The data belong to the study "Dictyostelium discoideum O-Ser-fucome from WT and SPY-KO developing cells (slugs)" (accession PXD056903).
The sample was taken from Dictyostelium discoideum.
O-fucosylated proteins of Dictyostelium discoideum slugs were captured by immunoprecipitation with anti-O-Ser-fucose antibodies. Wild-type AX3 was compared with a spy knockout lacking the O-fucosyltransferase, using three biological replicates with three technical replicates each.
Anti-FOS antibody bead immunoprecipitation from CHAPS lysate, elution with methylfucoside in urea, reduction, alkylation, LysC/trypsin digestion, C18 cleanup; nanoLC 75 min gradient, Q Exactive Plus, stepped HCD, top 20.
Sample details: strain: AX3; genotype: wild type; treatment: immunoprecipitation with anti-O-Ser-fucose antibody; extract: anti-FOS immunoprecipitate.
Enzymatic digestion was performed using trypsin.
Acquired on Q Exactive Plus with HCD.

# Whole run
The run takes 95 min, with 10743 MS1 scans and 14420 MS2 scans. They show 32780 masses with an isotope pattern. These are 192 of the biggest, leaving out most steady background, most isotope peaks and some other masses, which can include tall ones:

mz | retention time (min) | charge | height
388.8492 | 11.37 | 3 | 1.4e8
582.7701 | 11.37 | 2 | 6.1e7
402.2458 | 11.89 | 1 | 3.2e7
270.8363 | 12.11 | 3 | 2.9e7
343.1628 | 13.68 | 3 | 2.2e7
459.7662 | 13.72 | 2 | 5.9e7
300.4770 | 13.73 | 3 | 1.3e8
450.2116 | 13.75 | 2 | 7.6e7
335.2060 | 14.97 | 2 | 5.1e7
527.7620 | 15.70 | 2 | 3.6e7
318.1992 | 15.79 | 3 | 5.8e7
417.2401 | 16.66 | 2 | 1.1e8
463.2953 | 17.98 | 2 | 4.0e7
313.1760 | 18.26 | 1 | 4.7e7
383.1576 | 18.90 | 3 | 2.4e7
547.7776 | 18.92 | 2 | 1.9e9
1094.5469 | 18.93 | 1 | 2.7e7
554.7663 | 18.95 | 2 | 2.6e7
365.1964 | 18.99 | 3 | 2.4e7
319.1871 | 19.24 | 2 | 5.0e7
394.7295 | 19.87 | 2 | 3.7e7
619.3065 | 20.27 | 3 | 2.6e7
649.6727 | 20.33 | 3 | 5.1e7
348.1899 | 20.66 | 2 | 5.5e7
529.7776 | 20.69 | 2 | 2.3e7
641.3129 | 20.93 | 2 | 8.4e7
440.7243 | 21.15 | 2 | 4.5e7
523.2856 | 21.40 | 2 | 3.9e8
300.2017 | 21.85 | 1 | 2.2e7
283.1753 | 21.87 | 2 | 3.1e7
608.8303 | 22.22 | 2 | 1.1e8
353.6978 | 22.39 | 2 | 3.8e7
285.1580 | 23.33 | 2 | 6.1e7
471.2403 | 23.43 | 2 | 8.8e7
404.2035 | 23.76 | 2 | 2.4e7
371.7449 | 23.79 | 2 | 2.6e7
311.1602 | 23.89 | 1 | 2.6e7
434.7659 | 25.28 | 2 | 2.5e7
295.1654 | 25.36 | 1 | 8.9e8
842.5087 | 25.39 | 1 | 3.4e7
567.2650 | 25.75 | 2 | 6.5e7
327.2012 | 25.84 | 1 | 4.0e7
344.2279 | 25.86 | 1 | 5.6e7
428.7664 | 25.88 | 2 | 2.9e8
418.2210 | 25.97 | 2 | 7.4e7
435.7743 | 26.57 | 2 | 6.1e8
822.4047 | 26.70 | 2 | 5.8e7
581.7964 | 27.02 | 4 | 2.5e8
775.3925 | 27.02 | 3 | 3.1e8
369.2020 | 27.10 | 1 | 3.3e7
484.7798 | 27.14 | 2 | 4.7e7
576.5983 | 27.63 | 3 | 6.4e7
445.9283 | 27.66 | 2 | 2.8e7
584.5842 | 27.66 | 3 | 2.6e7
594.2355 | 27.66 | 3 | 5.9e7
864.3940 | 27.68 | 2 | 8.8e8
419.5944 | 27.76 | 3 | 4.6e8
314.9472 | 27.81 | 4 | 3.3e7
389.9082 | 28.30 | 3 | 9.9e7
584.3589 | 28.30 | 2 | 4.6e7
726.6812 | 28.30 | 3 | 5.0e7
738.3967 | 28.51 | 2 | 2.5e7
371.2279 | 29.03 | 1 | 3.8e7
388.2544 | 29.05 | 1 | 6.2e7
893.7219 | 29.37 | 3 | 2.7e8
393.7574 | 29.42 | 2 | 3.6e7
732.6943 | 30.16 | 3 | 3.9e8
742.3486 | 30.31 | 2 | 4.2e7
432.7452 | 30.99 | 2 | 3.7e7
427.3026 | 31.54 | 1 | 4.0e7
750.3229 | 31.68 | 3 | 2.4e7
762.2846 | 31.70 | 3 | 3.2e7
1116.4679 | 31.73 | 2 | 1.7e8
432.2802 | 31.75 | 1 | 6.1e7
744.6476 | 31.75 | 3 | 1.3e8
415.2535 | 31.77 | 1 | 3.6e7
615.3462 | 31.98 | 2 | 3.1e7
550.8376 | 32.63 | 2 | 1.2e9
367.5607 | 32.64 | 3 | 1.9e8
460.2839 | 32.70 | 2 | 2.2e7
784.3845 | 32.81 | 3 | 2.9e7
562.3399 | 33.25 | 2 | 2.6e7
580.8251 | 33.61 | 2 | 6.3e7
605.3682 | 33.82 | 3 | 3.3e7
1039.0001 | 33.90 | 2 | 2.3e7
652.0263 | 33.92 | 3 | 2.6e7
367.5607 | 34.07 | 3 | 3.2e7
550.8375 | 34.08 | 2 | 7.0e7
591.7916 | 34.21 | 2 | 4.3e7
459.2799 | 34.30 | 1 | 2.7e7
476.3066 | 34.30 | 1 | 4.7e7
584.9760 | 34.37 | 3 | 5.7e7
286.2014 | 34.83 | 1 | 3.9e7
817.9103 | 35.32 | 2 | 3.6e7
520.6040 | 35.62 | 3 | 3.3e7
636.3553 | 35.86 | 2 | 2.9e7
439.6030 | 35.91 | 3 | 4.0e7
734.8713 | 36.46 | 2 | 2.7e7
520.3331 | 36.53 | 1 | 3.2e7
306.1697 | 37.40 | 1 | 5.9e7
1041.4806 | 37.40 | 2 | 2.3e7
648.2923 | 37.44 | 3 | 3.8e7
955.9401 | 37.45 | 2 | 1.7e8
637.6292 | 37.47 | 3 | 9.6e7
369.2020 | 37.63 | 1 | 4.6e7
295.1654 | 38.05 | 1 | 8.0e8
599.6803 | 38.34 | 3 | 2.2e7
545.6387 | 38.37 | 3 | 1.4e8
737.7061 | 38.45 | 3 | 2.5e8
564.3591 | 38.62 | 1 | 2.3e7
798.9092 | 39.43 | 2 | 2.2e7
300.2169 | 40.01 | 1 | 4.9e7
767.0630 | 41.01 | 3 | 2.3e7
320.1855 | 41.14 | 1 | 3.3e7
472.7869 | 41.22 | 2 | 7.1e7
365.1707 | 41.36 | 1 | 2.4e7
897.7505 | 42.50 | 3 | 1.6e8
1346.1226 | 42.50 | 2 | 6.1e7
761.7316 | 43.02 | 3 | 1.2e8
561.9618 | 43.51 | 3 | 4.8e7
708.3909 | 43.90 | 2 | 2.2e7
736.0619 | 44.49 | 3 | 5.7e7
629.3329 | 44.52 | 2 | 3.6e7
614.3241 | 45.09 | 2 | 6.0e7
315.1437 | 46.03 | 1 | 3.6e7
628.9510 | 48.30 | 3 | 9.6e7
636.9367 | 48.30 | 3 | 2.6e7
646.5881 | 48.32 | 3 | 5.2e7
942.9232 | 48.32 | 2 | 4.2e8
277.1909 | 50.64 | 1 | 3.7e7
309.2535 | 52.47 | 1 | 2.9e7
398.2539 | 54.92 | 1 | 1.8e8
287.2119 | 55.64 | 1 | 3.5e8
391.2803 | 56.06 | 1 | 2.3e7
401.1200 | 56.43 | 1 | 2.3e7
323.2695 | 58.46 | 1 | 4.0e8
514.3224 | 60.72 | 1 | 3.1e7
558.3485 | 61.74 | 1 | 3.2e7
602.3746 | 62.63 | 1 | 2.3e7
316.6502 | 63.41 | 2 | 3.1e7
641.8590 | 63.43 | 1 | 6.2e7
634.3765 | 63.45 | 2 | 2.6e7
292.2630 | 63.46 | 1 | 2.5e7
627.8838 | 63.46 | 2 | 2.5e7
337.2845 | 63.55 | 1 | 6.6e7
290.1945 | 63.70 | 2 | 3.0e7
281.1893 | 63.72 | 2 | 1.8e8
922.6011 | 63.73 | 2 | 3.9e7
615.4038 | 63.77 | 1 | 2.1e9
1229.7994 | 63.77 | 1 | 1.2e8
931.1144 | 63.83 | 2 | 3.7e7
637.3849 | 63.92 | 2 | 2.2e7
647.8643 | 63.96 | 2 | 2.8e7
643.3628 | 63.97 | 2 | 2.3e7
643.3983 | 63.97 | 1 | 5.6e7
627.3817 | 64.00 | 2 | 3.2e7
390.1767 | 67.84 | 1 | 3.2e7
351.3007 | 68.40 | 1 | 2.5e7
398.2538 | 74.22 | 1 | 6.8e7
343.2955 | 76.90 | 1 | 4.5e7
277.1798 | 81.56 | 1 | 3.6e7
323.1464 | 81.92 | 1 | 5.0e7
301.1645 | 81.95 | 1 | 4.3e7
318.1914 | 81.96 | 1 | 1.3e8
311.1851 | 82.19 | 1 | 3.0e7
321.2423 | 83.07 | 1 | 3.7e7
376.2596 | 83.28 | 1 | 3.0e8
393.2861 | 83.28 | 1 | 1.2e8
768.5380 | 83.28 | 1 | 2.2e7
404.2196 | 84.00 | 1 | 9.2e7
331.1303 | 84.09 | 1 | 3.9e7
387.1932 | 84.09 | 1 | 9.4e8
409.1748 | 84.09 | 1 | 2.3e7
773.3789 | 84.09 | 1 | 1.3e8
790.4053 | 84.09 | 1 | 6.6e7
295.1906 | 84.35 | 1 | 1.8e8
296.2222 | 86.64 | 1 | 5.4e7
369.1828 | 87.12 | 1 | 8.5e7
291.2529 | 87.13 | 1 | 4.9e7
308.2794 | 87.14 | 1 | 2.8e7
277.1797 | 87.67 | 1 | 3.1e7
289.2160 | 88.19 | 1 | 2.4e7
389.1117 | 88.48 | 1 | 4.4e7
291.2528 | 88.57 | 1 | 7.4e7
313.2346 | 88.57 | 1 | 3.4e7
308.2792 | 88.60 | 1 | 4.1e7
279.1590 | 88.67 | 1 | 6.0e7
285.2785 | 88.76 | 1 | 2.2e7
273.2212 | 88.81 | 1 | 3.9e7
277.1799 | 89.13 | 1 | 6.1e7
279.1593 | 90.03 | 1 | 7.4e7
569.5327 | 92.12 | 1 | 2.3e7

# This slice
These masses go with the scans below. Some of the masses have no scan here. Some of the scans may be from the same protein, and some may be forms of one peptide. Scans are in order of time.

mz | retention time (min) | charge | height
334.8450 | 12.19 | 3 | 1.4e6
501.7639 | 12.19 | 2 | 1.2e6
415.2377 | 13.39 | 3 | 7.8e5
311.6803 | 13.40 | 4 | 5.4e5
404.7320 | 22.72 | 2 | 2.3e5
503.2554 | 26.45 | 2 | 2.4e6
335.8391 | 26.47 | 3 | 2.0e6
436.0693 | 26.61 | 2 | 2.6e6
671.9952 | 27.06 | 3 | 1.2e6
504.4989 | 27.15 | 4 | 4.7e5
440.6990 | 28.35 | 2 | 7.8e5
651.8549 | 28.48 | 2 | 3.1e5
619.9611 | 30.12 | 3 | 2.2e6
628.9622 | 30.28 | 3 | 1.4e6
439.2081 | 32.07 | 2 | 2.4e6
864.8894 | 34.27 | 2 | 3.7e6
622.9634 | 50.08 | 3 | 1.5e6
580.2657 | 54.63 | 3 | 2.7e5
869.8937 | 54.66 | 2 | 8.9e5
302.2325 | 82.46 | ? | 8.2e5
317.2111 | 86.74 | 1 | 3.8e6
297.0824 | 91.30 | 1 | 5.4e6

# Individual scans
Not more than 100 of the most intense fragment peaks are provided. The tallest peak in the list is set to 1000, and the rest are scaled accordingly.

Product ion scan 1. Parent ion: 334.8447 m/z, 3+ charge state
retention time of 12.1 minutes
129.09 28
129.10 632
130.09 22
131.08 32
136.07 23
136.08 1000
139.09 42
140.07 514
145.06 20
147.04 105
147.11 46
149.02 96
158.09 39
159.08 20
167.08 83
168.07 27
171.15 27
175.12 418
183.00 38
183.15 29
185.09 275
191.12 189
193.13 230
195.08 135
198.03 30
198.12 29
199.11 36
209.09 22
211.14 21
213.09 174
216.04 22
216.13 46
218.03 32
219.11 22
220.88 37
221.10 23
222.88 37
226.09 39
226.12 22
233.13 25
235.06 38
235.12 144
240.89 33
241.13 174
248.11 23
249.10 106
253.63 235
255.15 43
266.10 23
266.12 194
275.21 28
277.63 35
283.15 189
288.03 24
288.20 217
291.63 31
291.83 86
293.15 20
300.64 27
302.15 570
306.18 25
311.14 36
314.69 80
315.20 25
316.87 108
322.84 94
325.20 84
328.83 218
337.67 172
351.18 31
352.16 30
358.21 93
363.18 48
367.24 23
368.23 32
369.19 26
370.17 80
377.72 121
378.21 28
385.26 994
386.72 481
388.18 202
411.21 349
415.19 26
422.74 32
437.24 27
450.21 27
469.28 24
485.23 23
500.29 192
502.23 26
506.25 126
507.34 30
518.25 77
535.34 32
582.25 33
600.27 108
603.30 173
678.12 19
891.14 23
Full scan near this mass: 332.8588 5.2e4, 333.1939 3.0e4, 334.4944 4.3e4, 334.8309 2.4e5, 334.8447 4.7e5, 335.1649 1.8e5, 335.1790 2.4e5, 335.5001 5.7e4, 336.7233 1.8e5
Explained peaks: y1 +R (175.12), y2 +L (288.20), y3 +P (385.26), y3²⁺ (193.13), y4 +D (500.29), y5²⁺ +K (314.69), y6²⁺ +S (358.21), y7²⁺ +G (386.72), y8²⁺ +T (437.24), y8³⁺ (291.83), y1-NH3 (158.09), y3-NH3 (368.23), y5-NH3²⁺ (306.18), y7-H2O²⁺ (377.72), b2-H2O (213.09), b5-H2O (485.23), b6-H2O (600.27), b6-H2O²⁺ (300.64), GSKD internal (388.18)
Candidate: ETGSKDPLR [very strong, 99%]

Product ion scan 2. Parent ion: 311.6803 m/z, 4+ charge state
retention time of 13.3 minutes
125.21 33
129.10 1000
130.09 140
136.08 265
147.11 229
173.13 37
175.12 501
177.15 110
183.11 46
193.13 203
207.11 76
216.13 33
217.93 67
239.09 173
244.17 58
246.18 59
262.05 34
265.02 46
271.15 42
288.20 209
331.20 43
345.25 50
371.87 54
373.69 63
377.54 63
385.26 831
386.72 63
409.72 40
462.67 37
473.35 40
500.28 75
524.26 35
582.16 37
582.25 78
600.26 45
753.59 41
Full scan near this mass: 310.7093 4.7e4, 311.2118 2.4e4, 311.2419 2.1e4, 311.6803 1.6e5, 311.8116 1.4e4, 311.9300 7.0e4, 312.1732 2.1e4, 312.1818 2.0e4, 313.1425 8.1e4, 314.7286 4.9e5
Compared with scan 1, this peptide measures about 241.18 Da heavier. Recurring here: that scan's y1, y2, y3, y3²⁺, y4 and y7²⁺.
Explained peaks: y1 +R (175.12), y2 +L (288.20), y3 +P (385.26), y3²⁺ (193.13), y4 +D (500.28), y7²⁺ +GSK (386.72), y10³⁺ +KET (377.54)
Candidate: LKETGSKDPLR [very strong, 99%]

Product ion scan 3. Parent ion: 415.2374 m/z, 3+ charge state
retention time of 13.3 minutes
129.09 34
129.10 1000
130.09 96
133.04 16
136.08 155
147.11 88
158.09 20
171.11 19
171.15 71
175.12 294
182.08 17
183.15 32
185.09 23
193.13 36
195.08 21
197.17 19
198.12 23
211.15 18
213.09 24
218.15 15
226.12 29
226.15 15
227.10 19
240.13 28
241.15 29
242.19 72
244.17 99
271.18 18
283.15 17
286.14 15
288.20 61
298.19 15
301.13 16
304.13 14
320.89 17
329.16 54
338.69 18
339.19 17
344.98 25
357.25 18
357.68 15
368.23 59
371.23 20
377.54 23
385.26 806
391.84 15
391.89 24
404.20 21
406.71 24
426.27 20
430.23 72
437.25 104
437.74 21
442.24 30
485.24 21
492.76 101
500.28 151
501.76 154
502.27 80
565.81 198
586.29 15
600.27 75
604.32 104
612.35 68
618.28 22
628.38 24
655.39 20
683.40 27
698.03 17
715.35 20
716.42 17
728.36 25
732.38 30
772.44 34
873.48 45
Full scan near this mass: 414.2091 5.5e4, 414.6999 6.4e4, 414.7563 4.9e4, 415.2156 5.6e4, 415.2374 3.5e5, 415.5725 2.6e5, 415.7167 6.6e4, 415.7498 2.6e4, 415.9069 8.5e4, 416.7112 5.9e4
Same neutral mass as scan 2, at another charge and at about the same time. Shared peaks include scan 2's y1, y2, y3, y3²⁺, y4 and y10³⁺.
Explained peaks: y1 +R (175.12), y2 +L (288.20), y3 +P (385.26), y3²⁺ (193.13), y4 +D (500.28), y5 +K (628.38), y7 +GS (772.44), y8 +T (873.48), y8²⁺ (437.25), y9²⁺ +E (501.76), y10²⁺ +K (565.81), y10³⁺ (377.54), b2 +LK (242.19), b3 +E (371.23), b8²⁺ (430.23), y1-NH3 (158.09), y2-NH3 (271.18), y3-NH3 (368.23), y9-H2O²⁺ (492.76), PL-CO internal (183.15), DP-CO internal (185.09), PL internal (211.15), DP internal (213.09)
Candidate: LKETGSKDPLR [very strong, 99%]

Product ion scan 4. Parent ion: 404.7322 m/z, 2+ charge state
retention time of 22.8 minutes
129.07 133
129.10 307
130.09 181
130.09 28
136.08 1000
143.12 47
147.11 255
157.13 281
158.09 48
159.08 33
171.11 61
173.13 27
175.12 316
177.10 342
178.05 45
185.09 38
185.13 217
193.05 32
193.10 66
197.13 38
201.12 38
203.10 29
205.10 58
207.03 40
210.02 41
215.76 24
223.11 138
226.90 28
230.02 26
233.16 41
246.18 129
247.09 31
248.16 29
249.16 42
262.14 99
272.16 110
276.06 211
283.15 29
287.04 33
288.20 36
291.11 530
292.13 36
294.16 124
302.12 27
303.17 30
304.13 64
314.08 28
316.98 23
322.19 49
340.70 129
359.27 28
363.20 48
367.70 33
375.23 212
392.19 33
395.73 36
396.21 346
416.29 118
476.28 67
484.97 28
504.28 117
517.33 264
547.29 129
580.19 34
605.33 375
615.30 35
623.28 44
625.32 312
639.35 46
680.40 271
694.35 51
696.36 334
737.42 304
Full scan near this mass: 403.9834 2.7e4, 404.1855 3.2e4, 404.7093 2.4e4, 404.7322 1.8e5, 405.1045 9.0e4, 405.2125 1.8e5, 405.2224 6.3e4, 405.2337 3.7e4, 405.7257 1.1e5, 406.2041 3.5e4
Explained peaks: y1 +K (147.11), y2 +V (246.18), y3 +L (359.27), y4 +G (416.29), y5 +T (517.33), y6 +Y (680.40), y6²⁺ (340.70), y7 +G (737.42), b2 +AG (129.07), b3 +Y (292.13), y1-H2O (129.10), y1-NH3 (130.09), p-H2O²⁺ (395.73), TGL internal (272.16), Y immonium (136.08)
Candidate: AGYTGLVK [very strong, 99%]

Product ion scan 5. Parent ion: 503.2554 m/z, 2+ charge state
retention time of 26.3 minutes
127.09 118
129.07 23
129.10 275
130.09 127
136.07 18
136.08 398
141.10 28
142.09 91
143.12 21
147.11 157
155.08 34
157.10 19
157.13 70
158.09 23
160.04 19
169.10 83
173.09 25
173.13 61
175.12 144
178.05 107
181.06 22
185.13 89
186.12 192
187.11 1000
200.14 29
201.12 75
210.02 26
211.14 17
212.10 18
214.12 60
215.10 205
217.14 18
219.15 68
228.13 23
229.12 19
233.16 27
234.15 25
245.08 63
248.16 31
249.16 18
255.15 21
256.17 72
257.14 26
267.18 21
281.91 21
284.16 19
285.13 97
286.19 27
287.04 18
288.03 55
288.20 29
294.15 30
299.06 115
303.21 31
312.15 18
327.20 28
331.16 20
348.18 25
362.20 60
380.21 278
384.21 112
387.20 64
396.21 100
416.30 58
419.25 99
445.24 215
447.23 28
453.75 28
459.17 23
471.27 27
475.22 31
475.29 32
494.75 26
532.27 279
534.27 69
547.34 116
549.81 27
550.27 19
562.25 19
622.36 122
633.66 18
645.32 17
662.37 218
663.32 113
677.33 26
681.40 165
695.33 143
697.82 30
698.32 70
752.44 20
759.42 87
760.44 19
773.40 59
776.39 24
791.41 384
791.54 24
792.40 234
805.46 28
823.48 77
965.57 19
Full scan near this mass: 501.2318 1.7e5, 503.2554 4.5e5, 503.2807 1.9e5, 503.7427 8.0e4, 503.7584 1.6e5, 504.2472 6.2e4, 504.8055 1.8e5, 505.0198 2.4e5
Explained peaks: y1 +K (147.11), y2 +R (303.21), y3 +L (416.30), y4 +M (547.34), y5 +D (662.37), y6 +E (791.41), y6²⁺ (396.21), b2 +DV (215.10), b4 +ED (459.17), y1-H2O (129.10), y1-NH3 (130.09), y2-NH3 (286.19), y6-H2O (773.40), y6-H2O²⁺ (387.20), a2 (187.11), p-NH3²⁺ (494.75)
Candidate: DVEDMLRK [very strong, 99%]

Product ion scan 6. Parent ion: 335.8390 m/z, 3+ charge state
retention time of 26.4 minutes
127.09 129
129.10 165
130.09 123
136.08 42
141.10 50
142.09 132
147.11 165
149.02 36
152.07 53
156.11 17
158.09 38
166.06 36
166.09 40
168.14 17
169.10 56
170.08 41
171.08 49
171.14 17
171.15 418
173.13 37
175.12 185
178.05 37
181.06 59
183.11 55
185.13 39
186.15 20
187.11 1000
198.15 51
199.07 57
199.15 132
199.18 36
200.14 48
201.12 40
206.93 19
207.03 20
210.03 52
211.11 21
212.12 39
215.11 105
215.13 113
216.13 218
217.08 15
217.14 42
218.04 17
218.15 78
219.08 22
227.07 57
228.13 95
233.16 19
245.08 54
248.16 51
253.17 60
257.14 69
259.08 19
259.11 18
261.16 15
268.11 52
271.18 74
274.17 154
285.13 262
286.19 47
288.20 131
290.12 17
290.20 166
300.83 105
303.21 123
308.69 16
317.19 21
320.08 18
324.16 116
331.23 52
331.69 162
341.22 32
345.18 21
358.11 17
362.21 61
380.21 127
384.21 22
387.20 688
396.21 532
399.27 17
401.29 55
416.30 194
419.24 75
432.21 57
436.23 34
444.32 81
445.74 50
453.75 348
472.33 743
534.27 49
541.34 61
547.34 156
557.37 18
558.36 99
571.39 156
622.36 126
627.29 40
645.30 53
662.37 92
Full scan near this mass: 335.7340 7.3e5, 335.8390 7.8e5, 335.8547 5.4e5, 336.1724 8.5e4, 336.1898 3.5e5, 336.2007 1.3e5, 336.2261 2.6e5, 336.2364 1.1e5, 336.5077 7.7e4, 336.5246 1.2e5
Same neutral mass as scan 5, in a different charge state and at about the same time. Recurring here: that scan's b2, y1, y2, y3, y4, y5 and y6²⁺.
Explained peaks: y1 +K (147.11), y2 +R (303.21), y3 +L (416.30), y4 +M (547.34), y4²⁺ (274.17), y5 +D (662.37), y5²⁺ (331.69), y6²⁺ +E (396.21), y7²⁺ +V (445.74), b2 +DV (215.11), y1-H2O (129.10), y1-NH3 (130.09), y2-NH3 (286.19), y3-NH3 (399.27), y3-NH3²⁺ (200.14), y6-H2O²⁺ (387.20), a2 (187.11)
Candidate: DVEDMLRK [very strong, 99%]

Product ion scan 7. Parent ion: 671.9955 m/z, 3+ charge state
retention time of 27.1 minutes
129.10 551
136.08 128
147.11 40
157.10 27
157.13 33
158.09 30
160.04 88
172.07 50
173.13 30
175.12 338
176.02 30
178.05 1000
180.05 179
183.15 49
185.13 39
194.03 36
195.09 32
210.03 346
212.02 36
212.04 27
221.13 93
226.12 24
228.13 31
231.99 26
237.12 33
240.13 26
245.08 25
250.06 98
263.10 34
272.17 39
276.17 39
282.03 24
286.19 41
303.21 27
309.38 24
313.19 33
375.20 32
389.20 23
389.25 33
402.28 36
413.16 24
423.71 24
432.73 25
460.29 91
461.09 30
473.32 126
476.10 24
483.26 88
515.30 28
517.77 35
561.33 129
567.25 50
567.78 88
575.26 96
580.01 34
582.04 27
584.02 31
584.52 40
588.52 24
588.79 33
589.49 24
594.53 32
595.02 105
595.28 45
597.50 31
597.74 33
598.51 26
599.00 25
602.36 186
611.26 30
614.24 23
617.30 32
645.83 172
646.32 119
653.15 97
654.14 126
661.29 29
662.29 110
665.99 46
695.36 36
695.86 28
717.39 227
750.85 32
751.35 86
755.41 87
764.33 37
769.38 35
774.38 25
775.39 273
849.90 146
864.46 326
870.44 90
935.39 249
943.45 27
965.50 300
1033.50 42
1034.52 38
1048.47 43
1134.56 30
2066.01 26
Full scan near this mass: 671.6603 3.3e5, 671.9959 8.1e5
Explained peaks: y1 +R (175.12), y2 +K (303.21), y3 +V (402.28), y4 +A (473.32), y5 +E (602.36), y6 +D (717.39), y7 +F (864.46), y7²⁺ (432.73), y8 +T (965.50), y8²⁺ (483.26), b2 +KF (276.17), b7 (764.33), b9 +GN (935.39), b10 +I (1048.47), b11²⁺ +T (575.26), y1-NH3 (158.09), y2-NH3 (286.19), p-NH3³⁺ (665.99)
Candidate: KFDSNGDGNITFDEAVKR isolated at M+1 [very strong, 99%]

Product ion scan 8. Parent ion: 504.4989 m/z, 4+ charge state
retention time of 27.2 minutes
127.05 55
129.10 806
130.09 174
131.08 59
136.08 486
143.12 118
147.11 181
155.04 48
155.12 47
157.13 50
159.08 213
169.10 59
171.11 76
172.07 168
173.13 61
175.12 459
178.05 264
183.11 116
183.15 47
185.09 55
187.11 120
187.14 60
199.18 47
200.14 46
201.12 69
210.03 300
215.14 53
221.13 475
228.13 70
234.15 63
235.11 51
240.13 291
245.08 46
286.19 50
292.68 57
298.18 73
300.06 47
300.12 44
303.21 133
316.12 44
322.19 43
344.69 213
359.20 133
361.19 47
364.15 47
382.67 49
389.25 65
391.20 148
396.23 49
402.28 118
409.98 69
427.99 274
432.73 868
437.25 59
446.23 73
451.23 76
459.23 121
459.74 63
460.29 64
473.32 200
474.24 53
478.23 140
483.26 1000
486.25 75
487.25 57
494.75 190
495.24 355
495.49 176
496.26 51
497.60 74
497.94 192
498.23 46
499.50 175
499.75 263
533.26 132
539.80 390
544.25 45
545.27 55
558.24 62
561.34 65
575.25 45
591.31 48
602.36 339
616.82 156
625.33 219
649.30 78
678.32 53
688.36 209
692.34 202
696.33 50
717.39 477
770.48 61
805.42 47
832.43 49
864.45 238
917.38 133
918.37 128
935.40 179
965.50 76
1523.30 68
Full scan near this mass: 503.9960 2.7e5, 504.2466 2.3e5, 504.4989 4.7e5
Explained peaks: y1 +R (175.12), y2 +K (303.21), y3 +V (402.28), y4 +A (473.32), y5 +E (602.36), y6 +D (717.39), y6²⁺ (359.20), y7²⁺ +F (432.73), y8 +T (965.50), y8²⁺ (483.26), y9²⁺ +I (539.80), y11²⁺ +GN (625.33), b3 +KFD (391.20), b4 +S (478.23), b6 +NG (649.30), b7²⁺ +D (382.67), y2-NH3 (286.19), y5-H2O²⁺ (292.68), y11-NH3²⁺ (616.82), b5-NH3 (575.25), b9-H2O (917.38), b9-NH3 (918.37), p-H2O⁴⁺ (499.50), p-NH3⁴⁺ (499.75), AV-CO internal (143.12), AV internal (171.11), NG internal (172.07), IT-CO internal (187.14), NI-CO internal (200.14), IT internal (215.14), NI internal (228.13), DE internal (245.08), DEA internal (316.12), TFD internal (364.15)
Candidate: KFDSNGDGNITFDEAVKR isolated at M+2 [very strong, 99%]

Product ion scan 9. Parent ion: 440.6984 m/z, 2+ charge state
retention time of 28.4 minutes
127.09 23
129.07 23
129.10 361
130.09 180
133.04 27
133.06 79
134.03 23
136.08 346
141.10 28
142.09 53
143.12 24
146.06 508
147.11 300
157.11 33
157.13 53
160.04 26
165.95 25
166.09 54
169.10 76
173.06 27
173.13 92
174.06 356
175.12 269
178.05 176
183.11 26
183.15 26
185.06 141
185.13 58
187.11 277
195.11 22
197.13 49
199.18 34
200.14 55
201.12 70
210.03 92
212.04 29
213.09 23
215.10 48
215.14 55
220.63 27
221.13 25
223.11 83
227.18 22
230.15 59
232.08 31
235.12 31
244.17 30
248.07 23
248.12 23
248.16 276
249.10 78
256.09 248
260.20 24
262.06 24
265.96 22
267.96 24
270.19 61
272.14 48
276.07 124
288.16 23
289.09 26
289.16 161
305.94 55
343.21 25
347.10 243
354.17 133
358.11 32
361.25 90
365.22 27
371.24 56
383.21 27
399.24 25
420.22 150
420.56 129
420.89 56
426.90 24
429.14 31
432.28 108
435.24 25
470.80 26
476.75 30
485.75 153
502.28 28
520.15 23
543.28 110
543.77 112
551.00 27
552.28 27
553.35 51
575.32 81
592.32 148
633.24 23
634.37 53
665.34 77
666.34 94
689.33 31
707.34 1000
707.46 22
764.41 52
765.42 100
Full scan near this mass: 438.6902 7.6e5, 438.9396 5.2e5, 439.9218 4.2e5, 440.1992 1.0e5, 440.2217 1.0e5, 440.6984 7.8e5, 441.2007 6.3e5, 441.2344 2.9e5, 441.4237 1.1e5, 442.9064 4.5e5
Explained peaks: y1 +K (147.11), y2 +T (248.16), y3 +I (361.25), y4 +A (432.28), y5 +C(cam) (592.32), y6 +D (707.34), y6²⁺ (354.17), b1 +(ac)-M (174.06), b2 +D (289.09), b4 +C(cam)A (520.15), b5 +I (633.24), y1-H2O (129.10), y1-NH3 (130.09), y2-H2O (230.15), y6-H2O (689.33), a1 (146.06), DC(cam)A internal (347.10), C(cam) immonium (133.04)
Candidate: (ac)-MDC(cam)AITK [very strong, 99%]

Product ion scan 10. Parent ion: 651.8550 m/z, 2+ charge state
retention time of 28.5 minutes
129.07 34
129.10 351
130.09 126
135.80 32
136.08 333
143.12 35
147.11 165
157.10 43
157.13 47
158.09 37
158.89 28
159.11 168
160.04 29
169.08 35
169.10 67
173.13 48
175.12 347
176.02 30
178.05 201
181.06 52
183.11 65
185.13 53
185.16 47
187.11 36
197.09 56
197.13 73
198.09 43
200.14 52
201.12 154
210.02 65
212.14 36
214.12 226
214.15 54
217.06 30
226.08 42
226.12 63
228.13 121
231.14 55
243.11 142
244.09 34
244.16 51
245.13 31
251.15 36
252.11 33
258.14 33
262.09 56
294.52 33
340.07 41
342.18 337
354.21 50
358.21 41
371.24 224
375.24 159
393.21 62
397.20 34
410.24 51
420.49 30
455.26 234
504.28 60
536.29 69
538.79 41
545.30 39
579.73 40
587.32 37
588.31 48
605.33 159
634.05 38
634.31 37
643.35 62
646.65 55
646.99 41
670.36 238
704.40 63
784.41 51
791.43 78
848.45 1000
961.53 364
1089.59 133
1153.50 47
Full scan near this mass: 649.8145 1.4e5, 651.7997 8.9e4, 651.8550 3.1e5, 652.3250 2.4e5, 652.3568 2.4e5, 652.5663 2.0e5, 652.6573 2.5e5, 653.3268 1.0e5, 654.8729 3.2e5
Explained peaks: y1 +R (175.12), y3 +SI (375.24), y4 +E (504.28), y5 +T (605.33), y6 +V (704.40), y7 +S (791.43), y8 +G (848.45), y9 +I (961.53), y10 +Q (1089.59), y10²⁺ (545.30), b2 +VN (214.12), b3 +Q (342.18), b4 +I (455.26), y1-NH3 (158.09), y3-NH3 (358.21), y10-H2O²⁺ (536.29), b2-NH3 (197.09), p-NH3²⁺ (643.35), SV-CO internal (159.11), SV-H2O internal (169.10), VT-CO internal (173.13), VT-H2O internal (183.11), SV internal (187.11), VT internal (201.12), NQ internal (243.11), IGS internal (258.14)
Candidate: VNQIGSVTESIR [very strong, 99%]

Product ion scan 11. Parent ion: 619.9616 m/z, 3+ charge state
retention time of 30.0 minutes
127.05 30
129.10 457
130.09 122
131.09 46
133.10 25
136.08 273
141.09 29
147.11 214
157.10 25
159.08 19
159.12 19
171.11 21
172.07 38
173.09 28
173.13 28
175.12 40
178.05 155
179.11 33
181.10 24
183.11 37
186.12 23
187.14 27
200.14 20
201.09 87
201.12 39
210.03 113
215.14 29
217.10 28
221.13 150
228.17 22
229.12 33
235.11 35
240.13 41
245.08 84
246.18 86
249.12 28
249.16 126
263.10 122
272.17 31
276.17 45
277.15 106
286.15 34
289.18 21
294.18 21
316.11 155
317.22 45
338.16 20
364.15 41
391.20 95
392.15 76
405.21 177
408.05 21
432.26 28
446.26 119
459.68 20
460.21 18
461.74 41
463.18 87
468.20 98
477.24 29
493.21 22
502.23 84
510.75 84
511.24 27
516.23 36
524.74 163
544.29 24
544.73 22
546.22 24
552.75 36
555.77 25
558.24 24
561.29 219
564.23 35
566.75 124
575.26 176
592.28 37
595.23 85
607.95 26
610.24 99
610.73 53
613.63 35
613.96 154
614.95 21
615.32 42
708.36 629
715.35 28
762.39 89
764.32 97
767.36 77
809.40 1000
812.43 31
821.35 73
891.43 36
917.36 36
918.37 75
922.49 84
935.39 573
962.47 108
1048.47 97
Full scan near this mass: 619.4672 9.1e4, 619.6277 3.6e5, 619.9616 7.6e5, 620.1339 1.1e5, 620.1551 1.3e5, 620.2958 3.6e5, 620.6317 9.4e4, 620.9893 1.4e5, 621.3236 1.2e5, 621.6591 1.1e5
Explained peaks: y1 +K (147.11), y2 +V (246.18), y3 +A (317.22), y4 +E (446.26), y5 +D (561.29), y6 +F (708.36), y7 +T (809.40), y7²⁺ (405.21), y8 +I (922.49), y8²⁺ (461.74), b2 +KF (276.17), b3 +D (391.20), b5 +SN (592.28), b7 +GD (764.32), b8 +G (821.35), b9 +N (935.39), b9²⁺ (468.20), b10 +I (1048.47), b10²⁺ (524.74), b11²⁺ +T (575.26), y1-H2O (129.10), y1-NH3 (130.09), y2-H2O (228.17), b9-NH3²⁺ (459.68), b10-NH3²⁺ (516.23), b11-NH3²⁺ (566.75), p-H2O³⁺ (613.63), p-NH3³⁺ (613.96), AV internal (171.11), NG internal (172.07), EA-CO internal (173.09), IT-CO internal (187.14), EA internal (201.09), IT internal (215.14), TF-CO internal (221.13), FD-CO internal (235.11), DE internal (245.08), TF internal (249.12), FD internal (263.10), DEA internal (316.11), TFD internal (364.15), FDE internal (392.15), FDEA internal (463.18)
Candidate: KFDSNGDGNITFDEAVK isolated at M+1 [very strong, 99%]

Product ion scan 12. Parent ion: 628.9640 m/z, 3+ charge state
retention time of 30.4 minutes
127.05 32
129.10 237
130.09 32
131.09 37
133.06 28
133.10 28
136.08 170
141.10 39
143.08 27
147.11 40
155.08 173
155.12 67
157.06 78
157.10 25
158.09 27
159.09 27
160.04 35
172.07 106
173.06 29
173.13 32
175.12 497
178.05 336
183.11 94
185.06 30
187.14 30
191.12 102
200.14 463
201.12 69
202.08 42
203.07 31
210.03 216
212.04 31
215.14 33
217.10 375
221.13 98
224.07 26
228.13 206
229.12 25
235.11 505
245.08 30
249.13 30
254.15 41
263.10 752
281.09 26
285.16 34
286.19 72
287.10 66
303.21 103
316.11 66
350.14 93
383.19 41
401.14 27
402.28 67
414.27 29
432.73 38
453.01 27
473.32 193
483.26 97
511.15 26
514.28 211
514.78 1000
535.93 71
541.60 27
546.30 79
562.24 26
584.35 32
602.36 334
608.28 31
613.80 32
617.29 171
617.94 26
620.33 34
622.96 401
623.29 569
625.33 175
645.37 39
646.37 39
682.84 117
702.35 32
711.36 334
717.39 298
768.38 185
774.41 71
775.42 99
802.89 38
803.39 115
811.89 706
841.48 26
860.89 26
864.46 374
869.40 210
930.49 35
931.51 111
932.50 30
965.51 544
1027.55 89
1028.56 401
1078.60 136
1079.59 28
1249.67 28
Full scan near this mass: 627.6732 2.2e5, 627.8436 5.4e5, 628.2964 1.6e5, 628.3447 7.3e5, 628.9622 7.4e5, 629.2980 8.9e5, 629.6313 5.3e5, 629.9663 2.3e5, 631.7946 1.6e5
Explained peaks: y1 +R (175.12), y2 +K (303.21), y3 +V (402.28), y4 +A (473.32), y5 +E (602.36), y6 +D (717.39), y7 +F (864.46), y7²⁺ (432.73), y8 +T (965.51), y8²⁺ (483.26), y11 +GNI (1249.67), y11²⁺ (625.33), y12²⁺ +D (682.84), y13²⁺ +G (711.36), y14²⁺ +N (768.38), y15²⁺ +S (811.89), y15³⁺ (541.60), y16²⁺ +D (869.40), b2 +FD (263.10), b3 +S (350.14), y1-NH3 (158.09), y2-NH3 (286.19), y5-H2O (584.35), y13-H2O²⁺ (702.35), y15-H2O²⁺ (802.89), y15-NH3²⁺ (803.39), y16-NH3²⁺ (860.89), a2 (235.11), p-H2O³⁺ (622.96), p-NH3³⁺ (623.29), NG internal (172.07), GD internal (173.06), DS-H2O internal (185.06), IT-CO internal (187.14), NI-CO internal (200.14), SN internal (202.08), DS internal (203.07), IT internal (215.14), TF-CO internal (221.13), NI internal (228.13), DE internal (245.08), TF internal (249.13), GNI internal (285.16), NGD internal (287.10), DEA internal (316.11)
Candidate: FDSNGDGNITFDEAVKR [very strong, 99%]

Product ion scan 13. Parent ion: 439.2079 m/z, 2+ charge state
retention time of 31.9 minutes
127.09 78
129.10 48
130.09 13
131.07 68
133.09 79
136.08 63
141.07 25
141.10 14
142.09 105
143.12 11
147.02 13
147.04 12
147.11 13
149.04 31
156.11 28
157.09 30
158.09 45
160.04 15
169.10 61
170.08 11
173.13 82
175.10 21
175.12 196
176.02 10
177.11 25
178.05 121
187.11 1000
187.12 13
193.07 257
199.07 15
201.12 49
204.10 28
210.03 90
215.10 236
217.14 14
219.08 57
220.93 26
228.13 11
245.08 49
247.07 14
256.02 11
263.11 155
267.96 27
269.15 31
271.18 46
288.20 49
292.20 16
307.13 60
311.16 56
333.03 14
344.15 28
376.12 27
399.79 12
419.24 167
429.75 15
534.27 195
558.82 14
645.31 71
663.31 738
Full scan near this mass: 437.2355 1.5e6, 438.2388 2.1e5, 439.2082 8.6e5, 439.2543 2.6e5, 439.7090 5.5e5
Relative to scan 6, this peptide measures about 128.09 Da lighter. Recurring here: that scan's b2. Moved by the same mass: that scan's y2 to 175.12 (y1 here), y3 to 288.20 (y2 here), y4 to 419.24 (y3 here), y5 to 534.27 (y4 here).
Explained peaks: y1 +R (175.12), y2 +L (288.20), y3 +M (419.24), y4 +D (534.27), y5 +E (663.31), b2 +DV (215.10), b3 +E (344.15), y1-NH3 (158.09), y2-NH3 (271.18), y5-H2O (645.31), a2 (187.11), DM-CO internal (219.08), ED internal (245.08), DM internal (247.07), EDM internal (376.12)
Candidate: DVEDMLR [very strong, 99%]

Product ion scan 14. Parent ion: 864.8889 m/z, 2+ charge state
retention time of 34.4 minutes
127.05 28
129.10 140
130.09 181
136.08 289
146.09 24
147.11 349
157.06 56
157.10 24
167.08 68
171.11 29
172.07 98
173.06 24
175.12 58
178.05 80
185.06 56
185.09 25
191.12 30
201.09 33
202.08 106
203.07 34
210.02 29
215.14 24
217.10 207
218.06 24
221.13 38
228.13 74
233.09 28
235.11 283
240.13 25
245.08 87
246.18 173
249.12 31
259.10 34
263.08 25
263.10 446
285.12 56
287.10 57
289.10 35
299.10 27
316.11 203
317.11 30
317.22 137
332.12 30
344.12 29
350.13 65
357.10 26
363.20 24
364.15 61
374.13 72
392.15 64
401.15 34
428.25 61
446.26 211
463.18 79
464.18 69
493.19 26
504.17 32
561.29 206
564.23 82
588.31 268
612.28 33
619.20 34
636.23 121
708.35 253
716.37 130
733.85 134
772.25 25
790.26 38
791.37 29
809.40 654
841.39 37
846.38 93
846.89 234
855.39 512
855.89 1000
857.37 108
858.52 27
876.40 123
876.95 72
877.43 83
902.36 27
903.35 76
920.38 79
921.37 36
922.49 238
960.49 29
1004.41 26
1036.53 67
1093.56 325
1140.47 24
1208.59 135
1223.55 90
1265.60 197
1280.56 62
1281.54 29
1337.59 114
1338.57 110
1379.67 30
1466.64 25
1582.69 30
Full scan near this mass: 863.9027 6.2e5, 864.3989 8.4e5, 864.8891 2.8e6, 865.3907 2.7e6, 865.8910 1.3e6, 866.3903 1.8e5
Relative to scan 12, this peptide measures about 156.11 Da lighter. Shared peaks include that scan's b2 and b3. Moved by the same mass: that scan's y3 to 246.18 (y2 here), y4 to 317.22 (y3 here), y5 to 446.26 (y4 here), y6 to 561.29 (y5 here), y7 to 708.35 (y6 here).
Explained peaks: y1 +K (147.11), y2 +V (246.18), y3 +A (317.22), y4 +E (446.26), y5 +D (561.29), y6 +F (708.35), y7 +T (809.40), y8 +I (922.49), y9 +N (1036.53), y10 +G (1093.56), y11 +D (1208.59), y12 +G (1265.60), y14²⁺ +SN (733.85), b2 +FD (263.10), b3 +S (350.13), b4 +N (464.18), b6 +GD (636.23), b9 +GNI (920.38), b15 (1582.69), y1-H2O (129.10), y1-NH3 (130.09), y4-H2O (428.25), b3-H2O (332.12), b5-NH3 (504.17), b6-NH3 (619.20), b8-NH3 (790.26), b9-H2O (902.36), b9-NH3 (903.35), b10-NH3 (1004.41), a2 (235.11), p-H2O²⁺ (855.89), AV internal (171.11), NG internal (172.07), GD internal (173.06), DS-H2O internal (185.06), EA internal (201.09), SN internal (202.08), DS internal (203.07), IT internal (215.14), TF-CO internal (221.13), DE internal (245.08), TF internal (249.12), SNG internal (259.10), NGD internal (287.10), DEA internal (316.11), NGDG internal (344.12), TFD internal (364.15), DSNG internal (374.13), FDE internal (392.15), FDEA internal (463.18), TFDE internal (493.19)
Candidate: FDSNGDGNITFDEAVK [very strong, 99%]
Further peaks fit a co-eluting peptide: GGLYGGPSYC(cam)GAPTSQR/2 at m/z 864.39, with y1 (175.12), b3 (228.13), y5 (588.31), y7 (716.37), y8 (876.40), b12 (1140.47), y11 (1223.55), y12 (1280.56), y13 (1337.59), b14 (1338.57)

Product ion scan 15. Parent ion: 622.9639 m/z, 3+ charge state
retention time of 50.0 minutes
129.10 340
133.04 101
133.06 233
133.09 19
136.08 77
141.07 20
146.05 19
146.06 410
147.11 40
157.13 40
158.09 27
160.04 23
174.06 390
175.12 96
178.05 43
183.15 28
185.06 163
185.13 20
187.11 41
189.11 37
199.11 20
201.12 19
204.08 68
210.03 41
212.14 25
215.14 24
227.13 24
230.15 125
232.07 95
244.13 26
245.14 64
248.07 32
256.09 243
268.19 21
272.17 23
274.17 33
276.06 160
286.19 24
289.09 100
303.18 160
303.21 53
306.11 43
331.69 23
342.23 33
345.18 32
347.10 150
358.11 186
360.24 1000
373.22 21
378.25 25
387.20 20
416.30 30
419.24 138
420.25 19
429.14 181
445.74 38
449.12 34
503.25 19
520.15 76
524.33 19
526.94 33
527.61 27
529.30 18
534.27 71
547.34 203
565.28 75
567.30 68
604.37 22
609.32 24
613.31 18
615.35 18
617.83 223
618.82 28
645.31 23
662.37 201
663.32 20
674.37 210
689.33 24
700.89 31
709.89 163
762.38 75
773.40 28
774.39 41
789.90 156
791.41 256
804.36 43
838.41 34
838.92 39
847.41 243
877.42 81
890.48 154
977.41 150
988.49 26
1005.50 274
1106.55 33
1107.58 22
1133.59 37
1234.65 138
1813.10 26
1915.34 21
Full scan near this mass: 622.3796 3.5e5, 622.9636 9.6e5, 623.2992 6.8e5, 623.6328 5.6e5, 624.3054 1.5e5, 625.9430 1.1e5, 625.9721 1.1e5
Compared with scan 9, the neutral mass is about 986.49 Da heavier. Shared peaks include that scan's b1, b2, b4 and y1. Moved by the same mass, divided by the ion's charge: that scan's y2 to 1234.65 (y10 here), y6²⁺ to 847.41 (y14²⁺ here).
Explained peaks: y1 +K (147.11), y2 +R (303.21), y3 +L (416.30), y4 +M (547.34), y4²⁺ (274.17), y5 +D (662.37), y5²⁺ (331.69), y6 +E (791.41), y7 +V (890.48), y7²⁺ (445.74), y8 +D (1005.50), y8²⁺ (503.25), y9 +K (1133.59), y9²⁺ (567.30), y10 +T (1234.65), y10²⁺ (617.83), y11²⁺ +I (674.37), y12²⁺ +A (709.89), y13²⁺ +C(cam) (789.90), y13³⁺ (526.94), y14²⁺ +D (847.41), y14³⁺ (565.28), b1 +(ac)-M (174.06), b2 +D (289.09), b3 +C(cam) (449.12), b4 +A (520.15), b8 (977.41), y1-H2O (129.10), y2-NH3 (286.19), y6-H2O (773.40), y6-NH3 (774.39), y6-H2O²⁺ (387.20), y10-NH3²⁺ (609.32), y12-H2O²⁺ (700.89), y14-H2O²⁺ (838.41), a1 (146.06), AI-CO internal (157.13), AI internal (185.13), C(cam)A-CO internal (204.08), TK-H2O internal (212.14), IT internal (215.14), TK internal (230.15), C(cam)A internal (232.07), KD internal (244.13), DC(cam)-CO internal (248.07), DC(cam) internal (276.06), TKD internal (345.18), DC(cam)A internal (347.10), C(cam) immonium (133.04), y14-H2O²⁺ isotope (838.92)
Candidate: (ac)-MDC(cam)AITKDVEDMLRK [very strong, 99%]

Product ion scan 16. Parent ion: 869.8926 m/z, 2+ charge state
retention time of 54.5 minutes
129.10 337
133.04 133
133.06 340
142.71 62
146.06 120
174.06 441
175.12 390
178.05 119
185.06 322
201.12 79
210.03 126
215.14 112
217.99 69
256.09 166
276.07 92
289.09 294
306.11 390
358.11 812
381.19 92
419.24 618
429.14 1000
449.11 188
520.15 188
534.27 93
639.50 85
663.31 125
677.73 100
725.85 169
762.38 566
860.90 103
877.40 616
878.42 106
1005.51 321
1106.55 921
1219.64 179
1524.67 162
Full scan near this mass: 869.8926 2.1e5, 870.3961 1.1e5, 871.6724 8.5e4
Compared with scan 15, the neutral mass is about 128.10 Da lighter. The peaks in common include scan 15's b1, b2, b3 and b4. Moved by the same mass: scan 15's y2 to 175.12 (y1 here), y4 to 419.24 (y3 here), y5 to 534.27 (y4 here), y6 to 663.31 (y5 here), y7 to 762.38 (y6 here).
Explained peaks: y1 +R (175.12), y3 +ML (419.24), y4 +D (534.27), y5 +E (663.31), y6 +V (762.38), y7 +D (877.40), y8 +K (1005.51), y9 +T (1106.55), y10 +I (1219.64), y12²⁺ +C(cam)A (725.85), b1 +(ac)-M (174.06), b2 +D (289.09), b3 +C(cam) (449.11), b4 +A (520.15), a1 (146.06), p-H2O²⁺ (860.90), IT internal (215.14), DC(cam) internal (276.07), C(cam) immonium (133.04)
Candidate: (ac)-MDC(cam)AITKDVEDMLR [very strong, 99%]

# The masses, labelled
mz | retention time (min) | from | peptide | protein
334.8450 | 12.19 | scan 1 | ETGSKDPLR | cbpA
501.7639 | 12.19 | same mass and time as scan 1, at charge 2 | ETGSKDPLR | cbpA
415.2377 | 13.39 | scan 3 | LKETGSKDPLR | cbpA
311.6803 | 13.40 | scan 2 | LKETGSKDPLR | cbpA
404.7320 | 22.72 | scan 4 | AGYTGLVK | enoA
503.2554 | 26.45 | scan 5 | DVEDMLRK | cbpA
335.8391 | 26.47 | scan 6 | DVEDMLRK | cbpA
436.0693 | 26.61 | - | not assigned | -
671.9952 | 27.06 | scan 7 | KFDSNGDGNITFDEAVKR isolated at M+1 | cbpA
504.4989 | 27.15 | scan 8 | KFDSNGDGNITFDEAVKR isolated at M+2 | cbpA
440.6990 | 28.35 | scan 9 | (ac)-MDC(cam)AITK | cbpA
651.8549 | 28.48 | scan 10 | VNQIGSVTESIR | enoA
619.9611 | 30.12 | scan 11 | KFDSNGDGNITFDEAVK isolated at M+1 | cbpA
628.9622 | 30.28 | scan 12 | FDSNGDGNITFDEAVKR | cbpA
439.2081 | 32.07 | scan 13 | DVEDMLR | cbpA
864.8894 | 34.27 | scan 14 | FDSNGDGNITFDEAVK | cbpA
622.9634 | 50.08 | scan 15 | (ac)-MDC(cam)AITKDVEDMLRK | cbpA
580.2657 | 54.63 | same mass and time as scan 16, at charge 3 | (ac)-MDC(cam)AITKDVEDMLR | cbpA
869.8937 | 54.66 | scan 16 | (ac)-MDC(cam)AITKDVEDMLR | cbpA
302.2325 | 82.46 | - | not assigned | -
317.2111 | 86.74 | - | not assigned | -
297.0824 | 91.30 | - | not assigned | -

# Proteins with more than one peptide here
- Scans 1, 2, 3, 5, 6, 7, 8, 9, 11, 12, 13, 14, 15 and 16: 11 peptides of Calcium-binding protein A (cbpA, P42529). These scans cover residues 1-43 of its 156 residues.
- Scans 4 and 10: 2 peptides of Enolase A (enoA, Q54RK5). These scans cover residues 236-243 and 347-358 of its 434 residues.